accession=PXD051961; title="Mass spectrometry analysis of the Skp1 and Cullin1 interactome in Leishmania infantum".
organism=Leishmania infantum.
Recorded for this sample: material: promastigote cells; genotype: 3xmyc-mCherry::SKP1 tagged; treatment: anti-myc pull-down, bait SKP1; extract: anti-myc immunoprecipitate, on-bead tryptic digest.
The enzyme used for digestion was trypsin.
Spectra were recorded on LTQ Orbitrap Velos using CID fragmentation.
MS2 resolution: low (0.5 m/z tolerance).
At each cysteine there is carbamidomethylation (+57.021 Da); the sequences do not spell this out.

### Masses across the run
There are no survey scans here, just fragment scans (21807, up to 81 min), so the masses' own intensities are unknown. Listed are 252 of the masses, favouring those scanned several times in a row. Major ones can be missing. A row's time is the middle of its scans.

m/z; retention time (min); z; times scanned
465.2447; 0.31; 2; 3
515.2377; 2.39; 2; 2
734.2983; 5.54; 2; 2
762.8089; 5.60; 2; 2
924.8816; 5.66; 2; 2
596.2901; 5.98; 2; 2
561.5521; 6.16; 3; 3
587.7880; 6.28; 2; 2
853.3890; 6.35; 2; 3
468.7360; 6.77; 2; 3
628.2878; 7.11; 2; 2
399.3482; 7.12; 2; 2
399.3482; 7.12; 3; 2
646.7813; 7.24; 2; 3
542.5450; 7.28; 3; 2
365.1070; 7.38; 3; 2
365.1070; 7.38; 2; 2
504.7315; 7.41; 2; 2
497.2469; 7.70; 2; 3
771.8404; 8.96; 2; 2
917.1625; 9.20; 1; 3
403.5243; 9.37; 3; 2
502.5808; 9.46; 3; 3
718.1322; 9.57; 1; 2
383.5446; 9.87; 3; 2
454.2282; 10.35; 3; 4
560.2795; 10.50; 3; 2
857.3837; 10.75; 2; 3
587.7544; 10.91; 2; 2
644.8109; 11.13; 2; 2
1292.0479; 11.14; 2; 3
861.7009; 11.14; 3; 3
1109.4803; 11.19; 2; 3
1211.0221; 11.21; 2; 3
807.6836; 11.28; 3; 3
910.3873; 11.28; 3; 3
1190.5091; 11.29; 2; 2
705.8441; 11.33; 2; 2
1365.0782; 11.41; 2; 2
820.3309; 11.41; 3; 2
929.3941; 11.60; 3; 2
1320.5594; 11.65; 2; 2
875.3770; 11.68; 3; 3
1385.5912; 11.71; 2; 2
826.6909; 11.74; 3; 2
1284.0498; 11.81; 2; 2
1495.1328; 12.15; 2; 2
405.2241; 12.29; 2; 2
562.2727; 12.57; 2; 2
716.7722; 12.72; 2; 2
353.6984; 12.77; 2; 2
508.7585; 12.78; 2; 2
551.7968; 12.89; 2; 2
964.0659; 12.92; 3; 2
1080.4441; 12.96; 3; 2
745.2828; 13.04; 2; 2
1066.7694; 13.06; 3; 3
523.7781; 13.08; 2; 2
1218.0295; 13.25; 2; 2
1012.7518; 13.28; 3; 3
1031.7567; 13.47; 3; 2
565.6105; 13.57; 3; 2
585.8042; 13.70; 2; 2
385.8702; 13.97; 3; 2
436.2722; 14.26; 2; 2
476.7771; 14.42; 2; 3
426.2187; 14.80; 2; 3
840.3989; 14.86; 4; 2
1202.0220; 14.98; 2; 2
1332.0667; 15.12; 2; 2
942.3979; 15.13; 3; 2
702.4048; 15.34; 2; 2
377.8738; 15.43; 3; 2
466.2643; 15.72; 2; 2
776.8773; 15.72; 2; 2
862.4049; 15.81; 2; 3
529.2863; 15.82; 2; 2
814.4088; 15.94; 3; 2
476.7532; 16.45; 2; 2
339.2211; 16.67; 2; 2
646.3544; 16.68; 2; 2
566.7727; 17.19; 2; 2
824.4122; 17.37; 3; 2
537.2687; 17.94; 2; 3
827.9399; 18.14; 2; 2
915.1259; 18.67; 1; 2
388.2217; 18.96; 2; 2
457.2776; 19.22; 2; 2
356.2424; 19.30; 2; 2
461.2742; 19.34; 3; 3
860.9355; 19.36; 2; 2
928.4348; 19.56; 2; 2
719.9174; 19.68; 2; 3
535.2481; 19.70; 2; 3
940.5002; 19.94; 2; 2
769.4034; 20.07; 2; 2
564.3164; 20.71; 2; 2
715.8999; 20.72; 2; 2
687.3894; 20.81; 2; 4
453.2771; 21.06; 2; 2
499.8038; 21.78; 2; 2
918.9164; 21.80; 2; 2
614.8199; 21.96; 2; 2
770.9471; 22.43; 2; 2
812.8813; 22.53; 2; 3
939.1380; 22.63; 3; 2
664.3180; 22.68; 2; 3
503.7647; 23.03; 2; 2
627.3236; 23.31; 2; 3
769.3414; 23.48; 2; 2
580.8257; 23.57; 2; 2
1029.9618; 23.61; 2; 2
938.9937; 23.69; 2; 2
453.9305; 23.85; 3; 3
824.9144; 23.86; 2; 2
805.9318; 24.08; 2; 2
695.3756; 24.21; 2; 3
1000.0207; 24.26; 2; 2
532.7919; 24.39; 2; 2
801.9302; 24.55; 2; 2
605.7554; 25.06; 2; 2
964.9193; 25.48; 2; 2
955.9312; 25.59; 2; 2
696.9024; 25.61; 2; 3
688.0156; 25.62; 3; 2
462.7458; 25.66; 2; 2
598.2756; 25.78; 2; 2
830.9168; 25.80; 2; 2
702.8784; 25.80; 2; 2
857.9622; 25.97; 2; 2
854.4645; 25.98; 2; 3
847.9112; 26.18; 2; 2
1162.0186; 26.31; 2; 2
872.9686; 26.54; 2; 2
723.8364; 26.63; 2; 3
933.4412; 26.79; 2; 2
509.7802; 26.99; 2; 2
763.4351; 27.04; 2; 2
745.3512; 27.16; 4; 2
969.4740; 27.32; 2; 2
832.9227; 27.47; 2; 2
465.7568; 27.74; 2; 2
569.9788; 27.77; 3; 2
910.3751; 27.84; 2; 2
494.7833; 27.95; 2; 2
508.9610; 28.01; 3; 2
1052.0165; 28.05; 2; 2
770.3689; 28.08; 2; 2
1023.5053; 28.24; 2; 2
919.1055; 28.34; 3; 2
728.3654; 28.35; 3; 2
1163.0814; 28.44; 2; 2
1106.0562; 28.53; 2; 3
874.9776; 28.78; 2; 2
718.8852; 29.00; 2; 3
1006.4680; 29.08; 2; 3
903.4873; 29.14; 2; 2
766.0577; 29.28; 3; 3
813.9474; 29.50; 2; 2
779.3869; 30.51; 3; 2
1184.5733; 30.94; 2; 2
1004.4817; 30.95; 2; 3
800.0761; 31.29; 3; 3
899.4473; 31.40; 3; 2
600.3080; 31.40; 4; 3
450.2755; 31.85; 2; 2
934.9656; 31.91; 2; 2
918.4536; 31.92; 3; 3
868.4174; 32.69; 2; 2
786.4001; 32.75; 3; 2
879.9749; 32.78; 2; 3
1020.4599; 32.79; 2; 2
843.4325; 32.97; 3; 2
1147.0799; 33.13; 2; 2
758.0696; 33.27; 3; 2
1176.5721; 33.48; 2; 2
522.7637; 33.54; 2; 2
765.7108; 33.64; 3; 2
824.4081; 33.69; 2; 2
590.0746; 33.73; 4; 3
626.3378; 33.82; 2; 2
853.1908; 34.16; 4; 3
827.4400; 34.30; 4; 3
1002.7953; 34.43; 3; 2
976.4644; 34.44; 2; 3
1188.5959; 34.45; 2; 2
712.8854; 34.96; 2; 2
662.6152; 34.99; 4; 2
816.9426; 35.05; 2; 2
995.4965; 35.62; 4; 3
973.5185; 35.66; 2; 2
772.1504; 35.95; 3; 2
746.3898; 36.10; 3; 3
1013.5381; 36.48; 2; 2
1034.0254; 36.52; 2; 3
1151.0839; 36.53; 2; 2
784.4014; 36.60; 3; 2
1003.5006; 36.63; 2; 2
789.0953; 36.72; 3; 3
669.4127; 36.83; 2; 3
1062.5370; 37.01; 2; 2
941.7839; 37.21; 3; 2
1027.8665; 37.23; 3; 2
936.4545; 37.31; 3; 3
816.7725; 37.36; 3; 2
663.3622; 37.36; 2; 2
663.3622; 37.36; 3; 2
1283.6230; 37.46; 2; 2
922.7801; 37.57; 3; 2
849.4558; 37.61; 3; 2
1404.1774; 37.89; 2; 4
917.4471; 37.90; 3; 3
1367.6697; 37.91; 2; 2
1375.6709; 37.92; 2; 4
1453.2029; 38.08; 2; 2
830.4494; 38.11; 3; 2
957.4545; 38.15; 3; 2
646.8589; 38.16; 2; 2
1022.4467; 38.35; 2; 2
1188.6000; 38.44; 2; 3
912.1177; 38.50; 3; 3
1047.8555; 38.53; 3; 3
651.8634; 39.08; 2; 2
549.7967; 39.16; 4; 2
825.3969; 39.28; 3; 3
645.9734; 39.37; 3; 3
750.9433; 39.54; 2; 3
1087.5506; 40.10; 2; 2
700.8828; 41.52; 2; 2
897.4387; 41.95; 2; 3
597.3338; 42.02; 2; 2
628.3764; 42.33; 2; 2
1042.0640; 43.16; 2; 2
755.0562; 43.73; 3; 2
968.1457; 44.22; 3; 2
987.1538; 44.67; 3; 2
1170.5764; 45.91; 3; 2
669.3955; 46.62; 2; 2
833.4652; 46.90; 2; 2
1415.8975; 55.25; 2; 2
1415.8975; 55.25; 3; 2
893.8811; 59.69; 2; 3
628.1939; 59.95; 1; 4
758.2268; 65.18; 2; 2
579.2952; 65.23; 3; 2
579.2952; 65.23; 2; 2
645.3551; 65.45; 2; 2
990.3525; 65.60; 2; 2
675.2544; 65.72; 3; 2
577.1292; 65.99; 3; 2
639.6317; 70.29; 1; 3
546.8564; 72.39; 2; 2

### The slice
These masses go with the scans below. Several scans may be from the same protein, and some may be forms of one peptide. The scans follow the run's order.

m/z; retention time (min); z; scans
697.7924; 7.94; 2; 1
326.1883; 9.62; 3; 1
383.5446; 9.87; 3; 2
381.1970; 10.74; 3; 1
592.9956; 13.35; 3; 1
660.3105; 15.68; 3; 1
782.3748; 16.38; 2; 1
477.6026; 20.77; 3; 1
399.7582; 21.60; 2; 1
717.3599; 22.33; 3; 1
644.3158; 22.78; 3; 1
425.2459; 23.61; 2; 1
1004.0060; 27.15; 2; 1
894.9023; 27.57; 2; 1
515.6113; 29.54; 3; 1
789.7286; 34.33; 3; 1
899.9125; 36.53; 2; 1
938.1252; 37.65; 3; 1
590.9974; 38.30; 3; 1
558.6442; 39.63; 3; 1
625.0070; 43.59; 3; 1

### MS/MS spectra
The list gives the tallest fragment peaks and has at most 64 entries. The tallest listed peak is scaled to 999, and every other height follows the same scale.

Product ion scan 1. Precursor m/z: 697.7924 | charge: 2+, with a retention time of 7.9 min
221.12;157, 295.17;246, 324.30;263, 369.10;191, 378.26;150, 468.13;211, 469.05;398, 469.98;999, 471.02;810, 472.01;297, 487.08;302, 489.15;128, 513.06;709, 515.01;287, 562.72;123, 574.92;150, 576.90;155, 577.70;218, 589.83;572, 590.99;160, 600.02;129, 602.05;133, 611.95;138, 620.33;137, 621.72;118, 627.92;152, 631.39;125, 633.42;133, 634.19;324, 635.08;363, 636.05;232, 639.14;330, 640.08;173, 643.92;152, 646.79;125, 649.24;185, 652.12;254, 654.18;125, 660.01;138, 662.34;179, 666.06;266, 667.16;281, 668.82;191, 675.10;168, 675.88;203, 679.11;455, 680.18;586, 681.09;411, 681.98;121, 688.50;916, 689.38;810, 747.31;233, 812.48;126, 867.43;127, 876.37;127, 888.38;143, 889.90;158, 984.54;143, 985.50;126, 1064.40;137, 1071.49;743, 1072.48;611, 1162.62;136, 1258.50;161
Potential peptides:
  HWSGDDNTYGSR	fairly high
From: Glutaminyl_cyclase_-_putative (LINF_050014700, A0A6L0WHU8)
Matched peaks:
mz,ion
688.50,prec-H2O++
1071.49,y10
1072.48,y10 13C
324.30,b2
468.13,b4
984.54,y9
812.48,y7 or b7

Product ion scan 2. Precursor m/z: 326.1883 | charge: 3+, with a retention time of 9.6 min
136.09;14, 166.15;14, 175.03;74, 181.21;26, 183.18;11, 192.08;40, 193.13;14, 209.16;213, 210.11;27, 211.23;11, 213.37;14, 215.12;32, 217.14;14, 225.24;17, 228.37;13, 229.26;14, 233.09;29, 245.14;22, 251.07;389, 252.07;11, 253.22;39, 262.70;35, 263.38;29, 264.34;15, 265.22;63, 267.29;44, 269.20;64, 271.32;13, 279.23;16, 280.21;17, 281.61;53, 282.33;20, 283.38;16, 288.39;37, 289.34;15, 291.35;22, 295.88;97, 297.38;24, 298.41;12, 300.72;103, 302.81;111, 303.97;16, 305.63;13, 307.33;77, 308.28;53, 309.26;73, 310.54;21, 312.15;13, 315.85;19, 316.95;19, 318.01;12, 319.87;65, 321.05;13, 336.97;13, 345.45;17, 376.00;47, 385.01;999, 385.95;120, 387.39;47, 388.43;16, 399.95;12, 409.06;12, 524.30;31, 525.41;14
Potential peptides:
  AHPFHVLR	fairly high
From: Putative ribosomal protein L10 (LiL10, Q9N9V3)
Matched peaks:
mz,ion
385.01,y6++
209.16,b2
302.81,y7+++
295.88,b5++
175.03,y1
387.39,y3
288.39,y2
524.30,y4
181.21,a2
388.43,y3 13C
525.41,y4 13C

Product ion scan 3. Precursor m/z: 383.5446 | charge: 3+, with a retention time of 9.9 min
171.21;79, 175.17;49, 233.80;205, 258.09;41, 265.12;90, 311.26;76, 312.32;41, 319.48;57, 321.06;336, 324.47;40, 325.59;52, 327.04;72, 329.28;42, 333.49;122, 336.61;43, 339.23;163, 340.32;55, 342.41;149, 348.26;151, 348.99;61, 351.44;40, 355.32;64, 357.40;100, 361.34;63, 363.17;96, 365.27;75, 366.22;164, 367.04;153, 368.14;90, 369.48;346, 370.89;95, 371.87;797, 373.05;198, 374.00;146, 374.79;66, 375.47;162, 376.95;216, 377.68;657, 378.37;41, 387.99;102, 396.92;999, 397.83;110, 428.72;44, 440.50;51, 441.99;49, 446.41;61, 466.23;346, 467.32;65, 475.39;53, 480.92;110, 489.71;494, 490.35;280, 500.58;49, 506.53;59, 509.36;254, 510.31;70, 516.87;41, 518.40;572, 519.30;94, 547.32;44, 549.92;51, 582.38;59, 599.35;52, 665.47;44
Potential peptides:
  LGSVPQTPGHR	high
From: Uncharacterized protein (LINJ_34_0010, A4I9G9)
Matched peaks:
mz,ion
396.92,y7++
377.68,prec-H2O+++
518.40,y10++
489.71,y9++
466.23,y4
369.48,y3
233.80,y4++
348.26,y6++
342.41,b7++
333.49,b7-H2O++
357.40,b4
265.12,y7+++
171.21,b2
467.32,y4 13C
446.41,y8++
582.38,b6
175.17,y1

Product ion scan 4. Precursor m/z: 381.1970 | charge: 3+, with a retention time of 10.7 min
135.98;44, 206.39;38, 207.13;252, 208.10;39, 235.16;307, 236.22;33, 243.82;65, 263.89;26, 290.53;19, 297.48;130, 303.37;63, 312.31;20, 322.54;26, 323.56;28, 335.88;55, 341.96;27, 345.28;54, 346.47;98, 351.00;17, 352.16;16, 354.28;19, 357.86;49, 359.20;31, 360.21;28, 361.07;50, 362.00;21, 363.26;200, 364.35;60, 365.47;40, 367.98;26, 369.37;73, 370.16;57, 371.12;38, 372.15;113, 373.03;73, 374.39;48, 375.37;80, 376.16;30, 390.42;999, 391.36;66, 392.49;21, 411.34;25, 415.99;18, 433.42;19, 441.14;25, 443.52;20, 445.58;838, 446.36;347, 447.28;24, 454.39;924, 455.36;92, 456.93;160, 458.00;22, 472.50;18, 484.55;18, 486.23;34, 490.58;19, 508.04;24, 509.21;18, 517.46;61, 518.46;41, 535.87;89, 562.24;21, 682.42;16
Potential peptides:
  AYQPGVDVHR	high
From: Enoyl-CoA_reductase_-_putative (LINF_250024400, A0A6L0XF70)
Matched peaks:
mz,ion
390.42,y7++
454.39,y8++
235.16,b2
207.13,a2
363.26,b3
297.48,y8-H2O+++
535.87,y9++
375.37,prec-H2O+++
517.46,b5
364.35,b3 13C
411.34,y3
682.42,y6

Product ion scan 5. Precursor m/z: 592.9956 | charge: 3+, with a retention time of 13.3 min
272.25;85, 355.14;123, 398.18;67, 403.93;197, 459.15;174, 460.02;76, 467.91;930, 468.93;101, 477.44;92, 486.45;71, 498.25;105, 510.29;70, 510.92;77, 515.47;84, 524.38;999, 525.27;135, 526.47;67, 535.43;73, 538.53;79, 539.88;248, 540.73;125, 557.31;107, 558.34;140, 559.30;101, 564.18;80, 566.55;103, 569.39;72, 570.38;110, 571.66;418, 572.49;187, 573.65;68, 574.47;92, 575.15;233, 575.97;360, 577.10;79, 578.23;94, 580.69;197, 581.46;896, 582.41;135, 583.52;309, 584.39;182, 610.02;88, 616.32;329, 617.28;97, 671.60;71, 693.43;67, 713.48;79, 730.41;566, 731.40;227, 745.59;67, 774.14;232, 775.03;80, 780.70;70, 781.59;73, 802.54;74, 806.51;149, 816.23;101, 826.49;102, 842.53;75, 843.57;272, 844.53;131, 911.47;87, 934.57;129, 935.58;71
Potential peptides:
  KAHVQEIQINGGNVAAK	high
From: Ribosomal_protein_L3_-_putative (LINF_320038800, A0A6L0XSA3)
Matched peaks:
mz,ion
524.38,b9++
467.91,b8++
581.46,b10++
730.41,y8
616.32,y7
843.57,y9
731.40,y8 13C
403.93,b7++
806.51,b7
844.53,y9 13C
934.57,b8
826.49,y9-NH3
816.23,b16++ or y16-H2O++
617.28,y7 13C
610.02,b11++
272.25,y3-NH3
515.47,b9-H2O++
671.60,y13++
935.58,b8 13C
486.45,y10++
693.43,b6

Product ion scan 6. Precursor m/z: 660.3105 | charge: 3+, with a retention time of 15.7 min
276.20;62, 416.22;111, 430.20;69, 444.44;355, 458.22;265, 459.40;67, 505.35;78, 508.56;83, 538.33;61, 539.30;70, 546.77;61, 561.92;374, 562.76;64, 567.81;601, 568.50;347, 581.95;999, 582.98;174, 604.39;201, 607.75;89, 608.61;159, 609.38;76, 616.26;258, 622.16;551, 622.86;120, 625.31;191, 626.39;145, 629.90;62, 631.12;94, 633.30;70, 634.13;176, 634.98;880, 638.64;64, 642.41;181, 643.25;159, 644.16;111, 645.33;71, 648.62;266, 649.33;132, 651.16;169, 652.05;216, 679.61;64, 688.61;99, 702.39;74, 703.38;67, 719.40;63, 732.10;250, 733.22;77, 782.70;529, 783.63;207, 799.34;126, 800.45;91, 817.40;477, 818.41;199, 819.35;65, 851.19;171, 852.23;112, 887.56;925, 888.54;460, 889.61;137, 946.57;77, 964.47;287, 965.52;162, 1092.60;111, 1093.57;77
Potential peptides:
  DYHTGQDFKPADVGATEK	high
From: Scd6-like_Sm_domain_containing_protein_-_putative (LINF_250010600, A0A6L0XQQ5)
Matched peaks:
mz,ion
581.95,y11++
887.56,y9
567.81,y16+++
622.16,y17+++ or b11-H2O++
782.70,y15++
817.40,b7
888.54,y9 13C
444.44,y9++
964.47,b8
732.10,y14++
604.39,y6
818.41,b7 13C
851.19,y16++
965.52,b8 13C
799.34,b7-H2O
1092.60,b9
416.22,b3
688.61,b12++
508.56,y10++
505.35,y5
946.57,b8-H2O
1093.57,b9 13C
430.20,y4-H2O
679.61,b12-H2O++
719.40,y7
276.20,y2
546.77,b9++

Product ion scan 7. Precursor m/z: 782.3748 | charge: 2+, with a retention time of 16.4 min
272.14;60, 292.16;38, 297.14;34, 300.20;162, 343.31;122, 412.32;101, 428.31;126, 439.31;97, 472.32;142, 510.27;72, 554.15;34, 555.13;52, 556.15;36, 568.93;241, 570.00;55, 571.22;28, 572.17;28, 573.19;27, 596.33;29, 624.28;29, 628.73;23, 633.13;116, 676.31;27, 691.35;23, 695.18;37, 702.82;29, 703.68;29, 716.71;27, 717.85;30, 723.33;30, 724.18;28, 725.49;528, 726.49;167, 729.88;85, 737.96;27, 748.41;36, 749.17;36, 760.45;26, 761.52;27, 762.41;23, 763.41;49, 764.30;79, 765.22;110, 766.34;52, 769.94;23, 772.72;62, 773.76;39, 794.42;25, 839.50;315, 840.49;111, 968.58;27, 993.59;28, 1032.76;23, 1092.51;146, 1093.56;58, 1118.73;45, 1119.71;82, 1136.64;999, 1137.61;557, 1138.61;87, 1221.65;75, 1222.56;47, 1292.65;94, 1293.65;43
Potential peptides:
  (ac)-ADAQPAENPGVEAPR	high
From: Small ribosomal subunit protein uS5 (LINF_320009600, A0A6L0XXN9)
Matched peaks:
mz,ion
1136.64,y11
1137.61,y11 13C
725.49,y7
839.50,y8
568.93,y11++
726.49,y7 13C
300.20,b3
1092.51,b11
472.32,y4
428.31,b4
343.31,y3
633.13,y12++
840.49,y8 13C
1292.65,b13
1119.71,y11-NH3
1221.65,b12
1093.56,b11 13C
1222.56,b12 13C
1118.73,y11-H2O
1293.65,b13 13C
596.33,b6
993.59,b10
968.58,y9

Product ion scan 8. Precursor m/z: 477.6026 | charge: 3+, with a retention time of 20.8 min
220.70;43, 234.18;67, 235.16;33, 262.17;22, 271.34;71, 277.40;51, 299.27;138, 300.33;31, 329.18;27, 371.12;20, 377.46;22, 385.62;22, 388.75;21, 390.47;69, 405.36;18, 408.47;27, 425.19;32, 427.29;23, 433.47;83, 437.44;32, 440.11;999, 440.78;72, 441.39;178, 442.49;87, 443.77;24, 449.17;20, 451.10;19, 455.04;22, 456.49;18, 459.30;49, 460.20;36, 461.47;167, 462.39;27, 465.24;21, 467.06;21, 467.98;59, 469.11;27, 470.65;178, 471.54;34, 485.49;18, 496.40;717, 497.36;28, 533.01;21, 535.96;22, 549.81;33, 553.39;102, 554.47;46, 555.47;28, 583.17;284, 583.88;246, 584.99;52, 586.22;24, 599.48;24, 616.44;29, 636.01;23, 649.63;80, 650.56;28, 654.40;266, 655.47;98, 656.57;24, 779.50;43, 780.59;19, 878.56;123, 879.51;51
Potential peptides: unassigned

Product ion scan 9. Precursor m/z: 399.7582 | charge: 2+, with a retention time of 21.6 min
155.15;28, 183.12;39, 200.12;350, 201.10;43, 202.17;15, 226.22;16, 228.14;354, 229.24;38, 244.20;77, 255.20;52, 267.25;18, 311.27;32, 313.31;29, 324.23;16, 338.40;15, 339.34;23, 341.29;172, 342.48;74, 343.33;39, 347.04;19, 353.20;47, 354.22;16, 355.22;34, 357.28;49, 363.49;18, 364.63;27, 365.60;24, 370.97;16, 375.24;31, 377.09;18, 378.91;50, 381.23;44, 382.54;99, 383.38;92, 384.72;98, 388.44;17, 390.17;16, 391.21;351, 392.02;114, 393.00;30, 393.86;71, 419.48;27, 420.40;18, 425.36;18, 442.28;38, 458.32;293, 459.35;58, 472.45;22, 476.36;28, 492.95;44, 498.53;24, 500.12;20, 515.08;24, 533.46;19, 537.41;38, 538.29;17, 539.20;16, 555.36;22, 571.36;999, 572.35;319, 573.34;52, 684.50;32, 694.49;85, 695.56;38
Potential peptides:
  NLITIPK	high
From: 9,11-endoperoxide prostaglandin H2 reductase (LINF_310029700, A0A6L0XW33)
Matched peaks:
mz,ion
571.36,y5
228.14,b2
391.21,prec-H2O++
200.12,a2
572.35,y5 13C
458.32,y4
341.29,b3
244.20,y2
459.35,y4 13C
357.28,y3
442.28,b4
537.41,b5-H2O
684.50,y6
313.31,a3
339.34,y3-H2O
555.36,b5

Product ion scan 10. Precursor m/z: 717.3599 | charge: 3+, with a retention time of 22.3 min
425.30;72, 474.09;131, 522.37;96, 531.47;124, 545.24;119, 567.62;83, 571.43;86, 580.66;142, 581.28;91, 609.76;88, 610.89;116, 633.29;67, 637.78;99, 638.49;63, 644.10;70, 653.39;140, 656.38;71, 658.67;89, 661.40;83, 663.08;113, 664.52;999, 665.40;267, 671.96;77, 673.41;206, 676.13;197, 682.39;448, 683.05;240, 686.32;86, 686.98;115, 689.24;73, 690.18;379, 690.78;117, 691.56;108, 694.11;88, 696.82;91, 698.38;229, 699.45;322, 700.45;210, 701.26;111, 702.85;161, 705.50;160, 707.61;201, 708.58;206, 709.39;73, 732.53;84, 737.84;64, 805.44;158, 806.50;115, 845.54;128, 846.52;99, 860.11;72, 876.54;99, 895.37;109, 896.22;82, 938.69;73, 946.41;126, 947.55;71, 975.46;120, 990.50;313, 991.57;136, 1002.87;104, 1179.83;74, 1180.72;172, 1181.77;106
Potential peptides:
  KTATCVAITDVNAEDEATLK	high
From: 60S ribosomal protein L7a (LINJ_07_0550, A4HT78)
Matched peaks:
mz,ion
664.52,b13-H2O++
990.50,y9
673.41,b13++
805.44,y7
653.39,y12++
991.57,y9 13C
845.54,b8
946.41,b9 or b18++
531.47,b10++
545.24,y10++ or b5-NH3
895.37,b17++
876.54,y8
637.78,b12++
732.53,b7
661.40,b6
860.11,b16++
633.29,a6
737.84,b14++

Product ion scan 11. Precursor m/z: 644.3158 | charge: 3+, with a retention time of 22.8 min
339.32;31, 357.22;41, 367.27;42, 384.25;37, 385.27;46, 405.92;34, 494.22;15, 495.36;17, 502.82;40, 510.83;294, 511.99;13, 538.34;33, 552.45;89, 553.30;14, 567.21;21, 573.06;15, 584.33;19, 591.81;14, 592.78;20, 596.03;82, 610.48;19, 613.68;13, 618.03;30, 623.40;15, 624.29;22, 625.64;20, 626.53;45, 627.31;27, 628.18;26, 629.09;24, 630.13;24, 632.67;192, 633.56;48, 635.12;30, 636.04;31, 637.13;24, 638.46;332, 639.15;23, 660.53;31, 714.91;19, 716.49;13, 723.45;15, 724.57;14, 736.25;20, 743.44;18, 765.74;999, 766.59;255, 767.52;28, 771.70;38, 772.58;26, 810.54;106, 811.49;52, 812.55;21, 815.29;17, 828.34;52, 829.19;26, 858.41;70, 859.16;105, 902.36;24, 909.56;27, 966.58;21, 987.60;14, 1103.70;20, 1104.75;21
Potential peptides:
  QSSVPLEGEGHPEVFYR	high
From: Sodium stibogluconate resistance protein, putative (LinJ_31_3400, A4I6I2)
Matched peaks:
mz,ion
765.74,y13++
638.46,prec-H2O+++
510.83,y13+++
810.54,y6
552.45,b11-H2O++
596.03,y10++
858.41,y15++
811.49,y6 13C
502.82,y8++
384.25,b4-H2O
660.53,y11++

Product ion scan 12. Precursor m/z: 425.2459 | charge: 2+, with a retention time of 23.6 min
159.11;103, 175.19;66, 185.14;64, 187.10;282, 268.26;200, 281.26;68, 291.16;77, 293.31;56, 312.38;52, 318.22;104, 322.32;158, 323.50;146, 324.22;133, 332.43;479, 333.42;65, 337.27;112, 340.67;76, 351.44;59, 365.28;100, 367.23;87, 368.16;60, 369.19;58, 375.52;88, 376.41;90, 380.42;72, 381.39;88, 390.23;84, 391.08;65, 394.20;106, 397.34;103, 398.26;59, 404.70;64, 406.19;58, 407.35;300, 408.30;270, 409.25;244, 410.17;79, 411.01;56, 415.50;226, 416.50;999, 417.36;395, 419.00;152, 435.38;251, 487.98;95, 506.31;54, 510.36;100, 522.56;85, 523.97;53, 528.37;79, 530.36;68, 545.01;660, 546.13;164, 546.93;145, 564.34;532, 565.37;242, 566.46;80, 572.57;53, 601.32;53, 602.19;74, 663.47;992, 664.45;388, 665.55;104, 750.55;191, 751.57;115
Potential peptides:
  VSVELFR	high
From: Peptidyl-prolyl cis-trans isomerase (LINF_220020600, A0A6L0XDS2)
Matched peaks:
mz,ion
416.50,prec-H2O++
663.47,y5
564.34,y4
332.43,y5++
664.45,y5 13C
187.10,b2
435.38,y3
565.37,y4 13C
268.26,b3-H2O
750.55,y6
322.32,y2
751.57,y6 13C
159.11,a2
397.34,b4-H2O
510.36,b5-H2O
528.37,b5
175.19,y1

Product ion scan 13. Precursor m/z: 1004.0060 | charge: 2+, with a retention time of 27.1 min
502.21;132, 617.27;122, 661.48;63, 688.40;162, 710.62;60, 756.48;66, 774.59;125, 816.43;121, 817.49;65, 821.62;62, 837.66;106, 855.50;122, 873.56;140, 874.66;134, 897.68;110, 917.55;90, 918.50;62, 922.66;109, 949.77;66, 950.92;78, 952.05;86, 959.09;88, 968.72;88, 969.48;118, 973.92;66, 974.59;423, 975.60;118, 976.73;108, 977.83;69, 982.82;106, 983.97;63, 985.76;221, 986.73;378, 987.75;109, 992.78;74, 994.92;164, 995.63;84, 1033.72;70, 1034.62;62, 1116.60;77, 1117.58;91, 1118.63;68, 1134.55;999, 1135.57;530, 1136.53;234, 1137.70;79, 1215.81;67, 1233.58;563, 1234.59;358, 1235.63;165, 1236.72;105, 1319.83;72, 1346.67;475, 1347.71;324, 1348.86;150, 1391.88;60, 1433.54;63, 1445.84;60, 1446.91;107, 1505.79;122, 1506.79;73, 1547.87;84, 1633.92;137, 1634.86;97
Potential peptides:
  YPLSTVLVCGTQADQQAR	high
From: Ribosome_assembly_protein_RRB1_-_putative (LINF_330027700, A0A6L0XQ77)
Matched peaks:
mz,ion
1134.55,y10
1233.58,y11
1135.57,y10 13C
1346.67,y12
974.59,y9
1234.59,y11 13C
1347.71,y12 13C
994.92,prec-H2O++
688.40,y6
873.56,b8
1633.92,y15 or b15
502.21,y4
774.59,b7
855.50,b8-H2O
617.27,y5
1505.79,b14
816.43,y7
975.60,y9 13C
922.66,y17++
1117.58,y10-NH3
917.55,y8
1116.60,y10-H2O
1506.79,b14 13C
1319.83,b12
1033.72,b9
1118.63,y10-NH3 13C
756.48,b7-H2O
661.48,b6
918.50,y8 13C
1445.84,y13

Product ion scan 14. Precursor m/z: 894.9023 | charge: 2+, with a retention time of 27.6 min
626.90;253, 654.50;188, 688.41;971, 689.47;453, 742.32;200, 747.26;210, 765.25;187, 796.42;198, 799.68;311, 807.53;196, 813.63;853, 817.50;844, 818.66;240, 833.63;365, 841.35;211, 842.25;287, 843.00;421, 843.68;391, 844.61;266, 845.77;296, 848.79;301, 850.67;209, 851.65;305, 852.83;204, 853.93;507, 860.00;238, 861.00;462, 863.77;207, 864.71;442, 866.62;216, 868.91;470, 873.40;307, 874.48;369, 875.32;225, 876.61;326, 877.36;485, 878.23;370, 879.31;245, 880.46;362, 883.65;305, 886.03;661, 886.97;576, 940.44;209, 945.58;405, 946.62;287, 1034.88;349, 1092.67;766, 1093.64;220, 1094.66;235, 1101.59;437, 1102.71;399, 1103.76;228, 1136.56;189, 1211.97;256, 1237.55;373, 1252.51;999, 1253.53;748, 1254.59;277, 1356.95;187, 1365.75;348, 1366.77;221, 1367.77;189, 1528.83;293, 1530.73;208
Potential peptides:
  YPYICFQEPSAEER	high
From: Hypothetical_protein_-_conserved (LINF_360036800, A0A6L0Y228)
Matched peaks:
mz,ion
1252.51,y10
688.41,y6
813.63,y13++
817.50,y7
1092.67,y9
1253.53,y10 13C
886.03,prec-H2O++
689.47,y6 13C
1101.59,b8
945.58,y8
1365.75,y11
1528.83,y12
946.62,y8 13C
626.90,y10++
818.66,y7 13C
1366.77,y11 13C
1093.64,y9 13C

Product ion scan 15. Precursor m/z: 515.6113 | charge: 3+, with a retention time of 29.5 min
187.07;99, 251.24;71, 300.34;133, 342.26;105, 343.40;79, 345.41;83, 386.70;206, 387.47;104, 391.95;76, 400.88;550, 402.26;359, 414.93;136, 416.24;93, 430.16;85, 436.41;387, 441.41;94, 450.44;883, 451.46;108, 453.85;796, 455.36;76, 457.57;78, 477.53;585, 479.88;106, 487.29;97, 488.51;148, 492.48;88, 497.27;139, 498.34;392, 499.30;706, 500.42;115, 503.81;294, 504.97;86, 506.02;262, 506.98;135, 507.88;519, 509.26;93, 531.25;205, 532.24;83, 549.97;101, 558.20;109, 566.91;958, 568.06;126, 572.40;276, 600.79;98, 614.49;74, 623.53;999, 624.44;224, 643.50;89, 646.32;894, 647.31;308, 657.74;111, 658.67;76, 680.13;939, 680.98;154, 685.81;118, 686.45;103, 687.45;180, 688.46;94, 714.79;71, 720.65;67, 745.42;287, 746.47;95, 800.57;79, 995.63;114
Potential peptides:
  DALLHHLVDEGLGR	high
From: Glutaminyl_cyclase_-_putative (LINF_050014700, A0A6L0WHU8)
Matched peaks:
mz,ion
623.53,y11++
566.91,y10++
680.13,y12++
646.32,y6
450.44,b8++
453.85,y12+++
477.53,y13+++
400.88,b7++
507.88,b9++
498.34,y9++
402.26,y4
647.31,y6 13C
745.42,y7
572.40,b10++
531.25,y5
687.45,b6
685.81,b13++
995.63,y9
187.07,b2
600.79,b11++
746.47,y7 13C
441.41,b8-H2O++
688.46,b6 13C
416.24,y11+++
532.24,y5 13C
800.57,b7
457.57,b13+++
391.95,b7-H2O++
614.49,y11-H2O++

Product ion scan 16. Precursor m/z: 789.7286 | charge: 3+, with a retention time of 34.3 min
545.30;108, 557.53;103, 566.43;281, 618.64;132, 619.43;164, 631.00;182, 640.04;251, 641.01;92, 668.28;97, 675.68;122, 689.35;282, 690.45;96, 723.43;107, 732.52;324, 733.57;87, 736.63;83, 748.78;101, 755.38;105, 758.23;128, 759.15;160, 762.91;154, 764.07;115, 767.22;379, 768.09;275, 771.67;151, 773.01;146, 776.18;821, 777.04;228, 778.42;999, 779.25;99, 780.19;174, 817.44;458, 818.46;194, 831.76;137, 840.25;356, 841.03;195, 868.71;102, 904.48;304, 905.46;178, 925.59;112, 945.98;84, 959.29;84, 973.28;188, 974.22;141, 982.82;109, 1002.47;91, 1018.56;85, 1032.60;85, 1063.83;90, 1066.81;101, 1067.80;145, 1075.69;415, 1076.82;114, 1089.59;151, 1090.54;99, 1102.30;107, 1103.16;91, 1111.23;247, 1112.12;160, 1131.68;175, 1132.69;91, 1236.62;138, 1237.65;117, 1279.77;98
Potential peptides:
  QLFRPDNFIFGQSGAGNNWAK	high
From: Tubulin beta chain (LINF_080017700, A0A6L0WTB9)
Matched peaks:
mz,ion
776.18,b13++
817.44,y8
1075.69,b19++
767.22,b13-H2O++
840.25,b15++
732.52,b12++
904.48,y9
689.35,y6
566.43,b9++
640.04,b10++
1111.23,b20++ or y20-H2O++
818.46,y8 13C
905.46,y9 13C
1131.68,b9
1089.59,y11
1236.62,y12
675.68,y13++
1237.65,y12 13C
925.59,b17++
982.82,b18++
545.30,b4 or y11++
868.71,b16++
1090.54,y11 13C
690.45,y6 13C
1132.69,b9 13C
1063.83,y19++
1018.56,b8
1032.60,y10

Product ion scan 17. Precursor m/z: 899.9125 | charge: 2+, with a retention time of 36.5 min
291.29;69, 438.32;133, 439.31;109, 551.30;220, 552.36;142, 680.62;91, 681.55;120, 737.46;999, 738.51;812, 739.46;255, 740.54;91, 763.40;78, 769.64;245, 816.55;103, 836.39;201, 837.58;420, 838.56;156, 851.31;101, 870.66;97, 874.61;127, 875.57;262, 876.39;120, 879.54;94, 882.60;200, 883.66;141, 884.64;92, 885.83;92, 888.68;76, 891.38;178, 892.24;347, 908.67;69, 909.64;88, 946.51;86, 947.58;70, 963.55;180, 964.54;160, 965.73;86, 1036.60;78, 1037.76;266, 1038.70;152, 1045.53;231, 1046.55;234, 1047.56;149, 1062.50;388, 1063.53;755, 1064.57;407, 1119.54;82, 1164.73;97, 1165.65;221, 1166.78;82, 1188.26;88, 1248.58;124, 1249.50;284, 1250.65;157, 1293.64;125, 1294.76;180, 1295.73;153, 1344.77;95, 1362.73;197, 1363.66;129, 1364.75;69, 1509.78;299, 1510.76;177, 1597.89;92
Potential peptides:
  DFNEEQEAVGELFSGK	high
From: Ribosome_assembly_protein_RRB1_-_putative (LINF_330027700, A0A6L0XQ77)
Matched peaks:
mz,ion
737.46,y7
1062.50,b9
892.24,b7
1045.53,b9-NH3
551.30,y5
836.39,y8
963.55,b8
438.32,y4
1293.64,y12
1248.58,b11
1164.73,y11
680.62,y6
1119.54,b10
763.40,b6
1036.60,y10
291.29,y3

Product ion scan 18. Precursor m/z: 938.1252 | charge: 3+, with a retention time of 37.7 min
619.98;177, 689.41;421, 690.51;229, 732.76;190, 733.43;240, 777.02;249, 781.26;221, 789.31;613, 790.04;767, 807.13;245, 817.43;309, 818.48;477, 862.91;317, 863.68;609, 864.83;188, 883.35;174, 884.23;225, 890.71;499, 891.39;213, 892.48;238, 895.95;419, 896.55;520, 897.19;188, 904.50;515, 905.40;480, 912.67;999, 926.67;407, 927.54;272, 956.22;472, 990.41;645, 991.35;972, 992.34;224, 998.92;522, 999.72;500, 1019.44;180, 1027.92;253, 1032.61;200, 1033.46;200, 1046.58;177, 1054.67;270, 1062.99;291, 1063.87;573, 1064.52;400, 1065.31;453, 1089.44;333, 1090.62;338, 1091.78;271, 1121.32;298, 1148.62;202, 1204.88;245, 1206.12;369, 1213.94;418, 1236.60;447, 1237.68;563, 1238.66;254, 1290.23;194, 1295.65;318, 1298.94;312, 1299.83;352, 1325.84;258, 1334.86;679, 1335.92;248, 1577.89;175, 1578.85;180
Relative to scan 16, the neutral mass is about 445.19 Da heavier. The peaks in common include that scan's y6, y8, y9, y10, y11, y12 and y19++. Moved by the same mass, divided by the ion's charge: that scan's b9++ to 789.31 (b14++ here), b13++ to 998.92 (b18++ here), b15++ to 1062.99 (b20++ here).
Potential peptides:
  AGPYGQLFRPDNFIFGQSGAGNNWAK	fairly high
From: Tubulin beta chain (LINF_080017700, A0A6L0WTB9)
Matched peaks:
mz,ion
790.04,y21+++
990.41,b9 or y18++
789.31,b14++
863.68,y16++
1063.87,y19++
998.92,b18++
904.50,y9
1236.60,y12
689.41,y6
1089.44,y11
817.43,y8
1062.99,b20++
690.51,y6 13C
891.39,b16++
1032.61,y10
732.76,b13++

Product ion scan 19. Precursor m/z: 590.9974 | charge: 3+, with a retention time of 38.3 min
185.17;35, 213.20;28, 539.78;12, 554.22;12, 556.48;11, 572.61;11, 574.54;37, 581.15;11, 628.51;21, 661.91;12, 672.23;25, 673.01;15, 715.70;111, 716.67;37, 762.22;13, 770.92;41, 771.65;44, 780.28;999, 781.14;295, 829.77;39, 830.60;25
Potential peptides:
  LVESSAEILYGLIHAR	fairly high
From: Casein kinase II subunit beta (LINF_360060400, A0A6L0XSY2)
Matched peaks:
mz,ion
780.28,y14++
715.70,y13++
213.20,b2
672.23,y12++
628.51,y11++

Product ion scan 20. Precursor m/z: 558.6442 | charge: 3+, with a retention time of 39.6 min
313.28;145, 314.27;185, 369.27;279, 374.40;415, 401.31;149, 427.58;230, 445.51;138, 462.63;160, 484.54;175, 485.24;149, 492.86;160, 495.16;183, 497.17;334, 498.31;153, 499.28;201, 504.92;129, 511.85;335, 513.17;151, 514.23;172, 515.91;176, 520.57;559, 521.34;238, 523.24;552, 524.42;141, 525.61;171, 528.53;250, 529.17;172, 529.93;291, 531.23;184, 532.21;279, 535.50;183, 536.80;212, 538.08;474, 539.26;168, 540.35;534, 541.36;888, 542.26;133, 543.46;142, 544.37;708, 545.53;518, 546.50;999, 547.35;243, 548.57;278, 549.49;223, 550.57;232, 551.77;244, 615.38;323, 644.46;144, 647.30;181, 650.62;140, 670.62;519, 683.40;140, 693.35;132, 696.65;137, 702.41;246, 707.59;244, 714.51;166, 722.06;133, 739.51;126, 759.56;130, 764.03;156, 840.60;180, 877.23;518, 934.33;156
Potential peptides:
  ADTLELASASVAGLLNK as its M+1 isotope	low
From: Putative 3-ketoacyl-CoA thiolase-like protein (LINJ_31_1660, A4I6U1), if the peptide is right
Matched peaks:
mz,ion
544.37,y5
374.40,y3
615.38,y6
529.93,b11++
515.91,y11++
714.51,y7 or b7
764.03,b16++
650.62,b14++
693.35,y14++

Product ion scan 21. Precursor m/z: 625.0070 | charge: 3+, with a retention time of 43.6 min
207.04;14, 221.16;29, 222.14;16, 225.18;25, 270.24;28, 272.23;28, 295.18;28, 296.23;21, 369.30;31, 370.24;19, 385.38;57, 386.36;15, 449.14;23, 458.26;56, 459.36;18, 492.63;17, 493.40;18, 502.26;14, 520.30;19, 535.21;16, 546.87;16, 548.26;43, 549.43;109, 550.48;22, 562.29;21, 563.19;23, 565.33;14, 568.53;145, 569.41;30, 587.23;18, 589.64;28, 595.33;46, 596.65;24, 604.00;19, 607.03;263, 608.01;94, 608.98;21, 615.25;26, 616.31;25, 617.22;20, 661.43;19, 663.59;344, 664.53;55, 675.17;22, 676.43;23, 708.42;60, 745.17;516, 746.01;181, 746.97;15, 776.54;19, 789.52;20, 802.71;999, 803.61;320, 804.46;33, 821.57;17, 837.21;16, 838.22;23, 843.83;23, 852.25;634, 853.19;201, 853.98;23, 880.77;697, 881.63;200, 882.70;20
Potential peptides:
  LGVDYIDLYLIHWPR	high
From: 9,11-endoperoxide prostaglandin H2 reductase (LINF_310029700, A0A6L0XW33)
Matched peaks:
mz,ion
802.71,y12++
880.77,y14++
852.25,y13++
745.17,y11++
663.59,y10++
607.03,y9++
568.53,y13+++
549.43,y8++
458.26,y3
595.33,y4
548.26,b5
272.23,y2
270.24,b3
459.36,y3 13C

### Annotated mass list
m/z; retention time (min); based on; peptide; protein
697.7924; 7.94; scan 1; HWSGDDNTYGSR; Glutaminyl_cyclase_-_putative (A0A6L0WHU8)
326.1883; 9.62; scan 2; AHPFHVLR; LiL10
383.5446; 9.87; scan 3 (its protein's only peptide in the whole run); LGSVPQTPGHR; Uncharacterized protein (A4I9G9) (rests on one peptide)
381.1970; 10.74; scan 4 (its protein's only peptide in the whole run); AYQPGVDVHR; Enoyl-CoA_reductase_-_putative (A0A6L0XF70) (rests on one peptide)
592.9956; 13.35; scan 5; KAHVQEIQINGGNVAAK; Ribosomal_protein_L3_-_putative (A0A6L0XSA3)
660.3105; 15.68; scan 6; DYHTGQDFKPADVGATEK; Scd6-like_Sm_domain_containing_protein_-_putative (A0A6L0XQQ5)
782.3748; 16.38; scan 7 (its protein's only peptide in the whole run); (ac)-ADAQPAENPGVEAPR; Small ribosomal subunit protein uS5 (A0A6L0XXN9) (rests on one peptide)
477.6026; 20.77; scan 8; no label; -
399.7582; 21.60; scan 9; NLITIPK; 9,11-endoperoxide prostaglandin H2 reductase (A0A6L0XW33)
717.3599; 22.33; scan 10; KTATCVAITDVNAEDEATLK; 60S ribosomal protein L7a (A4HT78)
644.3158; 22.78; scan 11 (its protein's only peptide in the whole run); QSSVPLEGEGHPEVFYR; Sodium stibogluconate resistance protein, putative (A4I6I2) (rests on one peptide)
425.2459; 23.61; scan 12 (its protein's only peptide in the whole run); VSVELFR; Peptidyl-prolyl cis-trans isomerase (A0A6L0XDS2) (rests on one peptide)
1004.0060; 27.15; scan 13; YPLSTVLVCGTQADQQAR; Ribosome_assembly_protein_RRB1_-_putative (A0A6L0XQ77)
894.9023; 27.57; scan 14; YPYICFQEPSAEER; Hypothetical_protein_-_conserved (A0A6L0Y228)
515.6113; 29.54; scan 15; DALLHHLVDEGLGR; Glutaminyl_cyclase_-_putative (A0A6L0WHU8)
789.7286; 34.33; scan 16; QLFRPDNFIFGQSGAGNNWAK; Tubulin beta chain (A0A6L0WTB9)
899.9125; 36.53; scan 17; DFNEEQEAVGELFSGK; Ribosome_assembly_protein_RRB1_-_putative (A0A6L0XQ77)
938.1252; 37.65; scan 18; AGPYGQLFRPDNFIFGQSGAGNNWAK; Tubulin beta chain (A0A6L0WTB9)
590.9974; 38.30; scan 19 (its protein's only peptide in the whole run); LVESSAEILYGLIHAR; Casein kinase II subunit beta (A0A6L0XSY2) (rests on one peptide)
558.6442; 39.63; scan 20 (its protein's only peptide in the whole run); ADTLELASASVAGLLNK as its M+1 isotope (uncertain); Putative 3-ketoacyl-CoA thiolase-like protein (A4I6U1), if the peptide is right (rests on one peptide)
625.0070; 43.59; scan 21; LGVDYIDLYLIHWPR; 9,11-endoperoxide prostaglandin H2 reductase (A0A6L0XW33)

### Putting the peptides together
- Scans 1 and 15: 2 peptides of Glutaminyl_cyclase_-_putative (LINF_050014700, A0A6L0WHU8). These scans cover residues 231-244 and 612-623 of its 907 residues.
- Scans 9 and 21: 2 peptides of 9,11-endoperoxide prostaglandin H2 reductase (LINF_310029700, A0A6L0XW33). These scans cover residues 101-115 and 234-240 of its 284 residues.
- Scans 13 and 17: 2 peptides of Ribosome_assembly_protein_RRB1_-_putative (LINF_330027700, A0A6L0XQ77). These scans cover residues 183-200 and 517-532 of its 584 residues.
- Scans 16 and 18: 2 peptides of Tubulin beta chain (LINF_080017700, A0A6L0WTB9). These scans cover residues 78-103 of its 443 residues.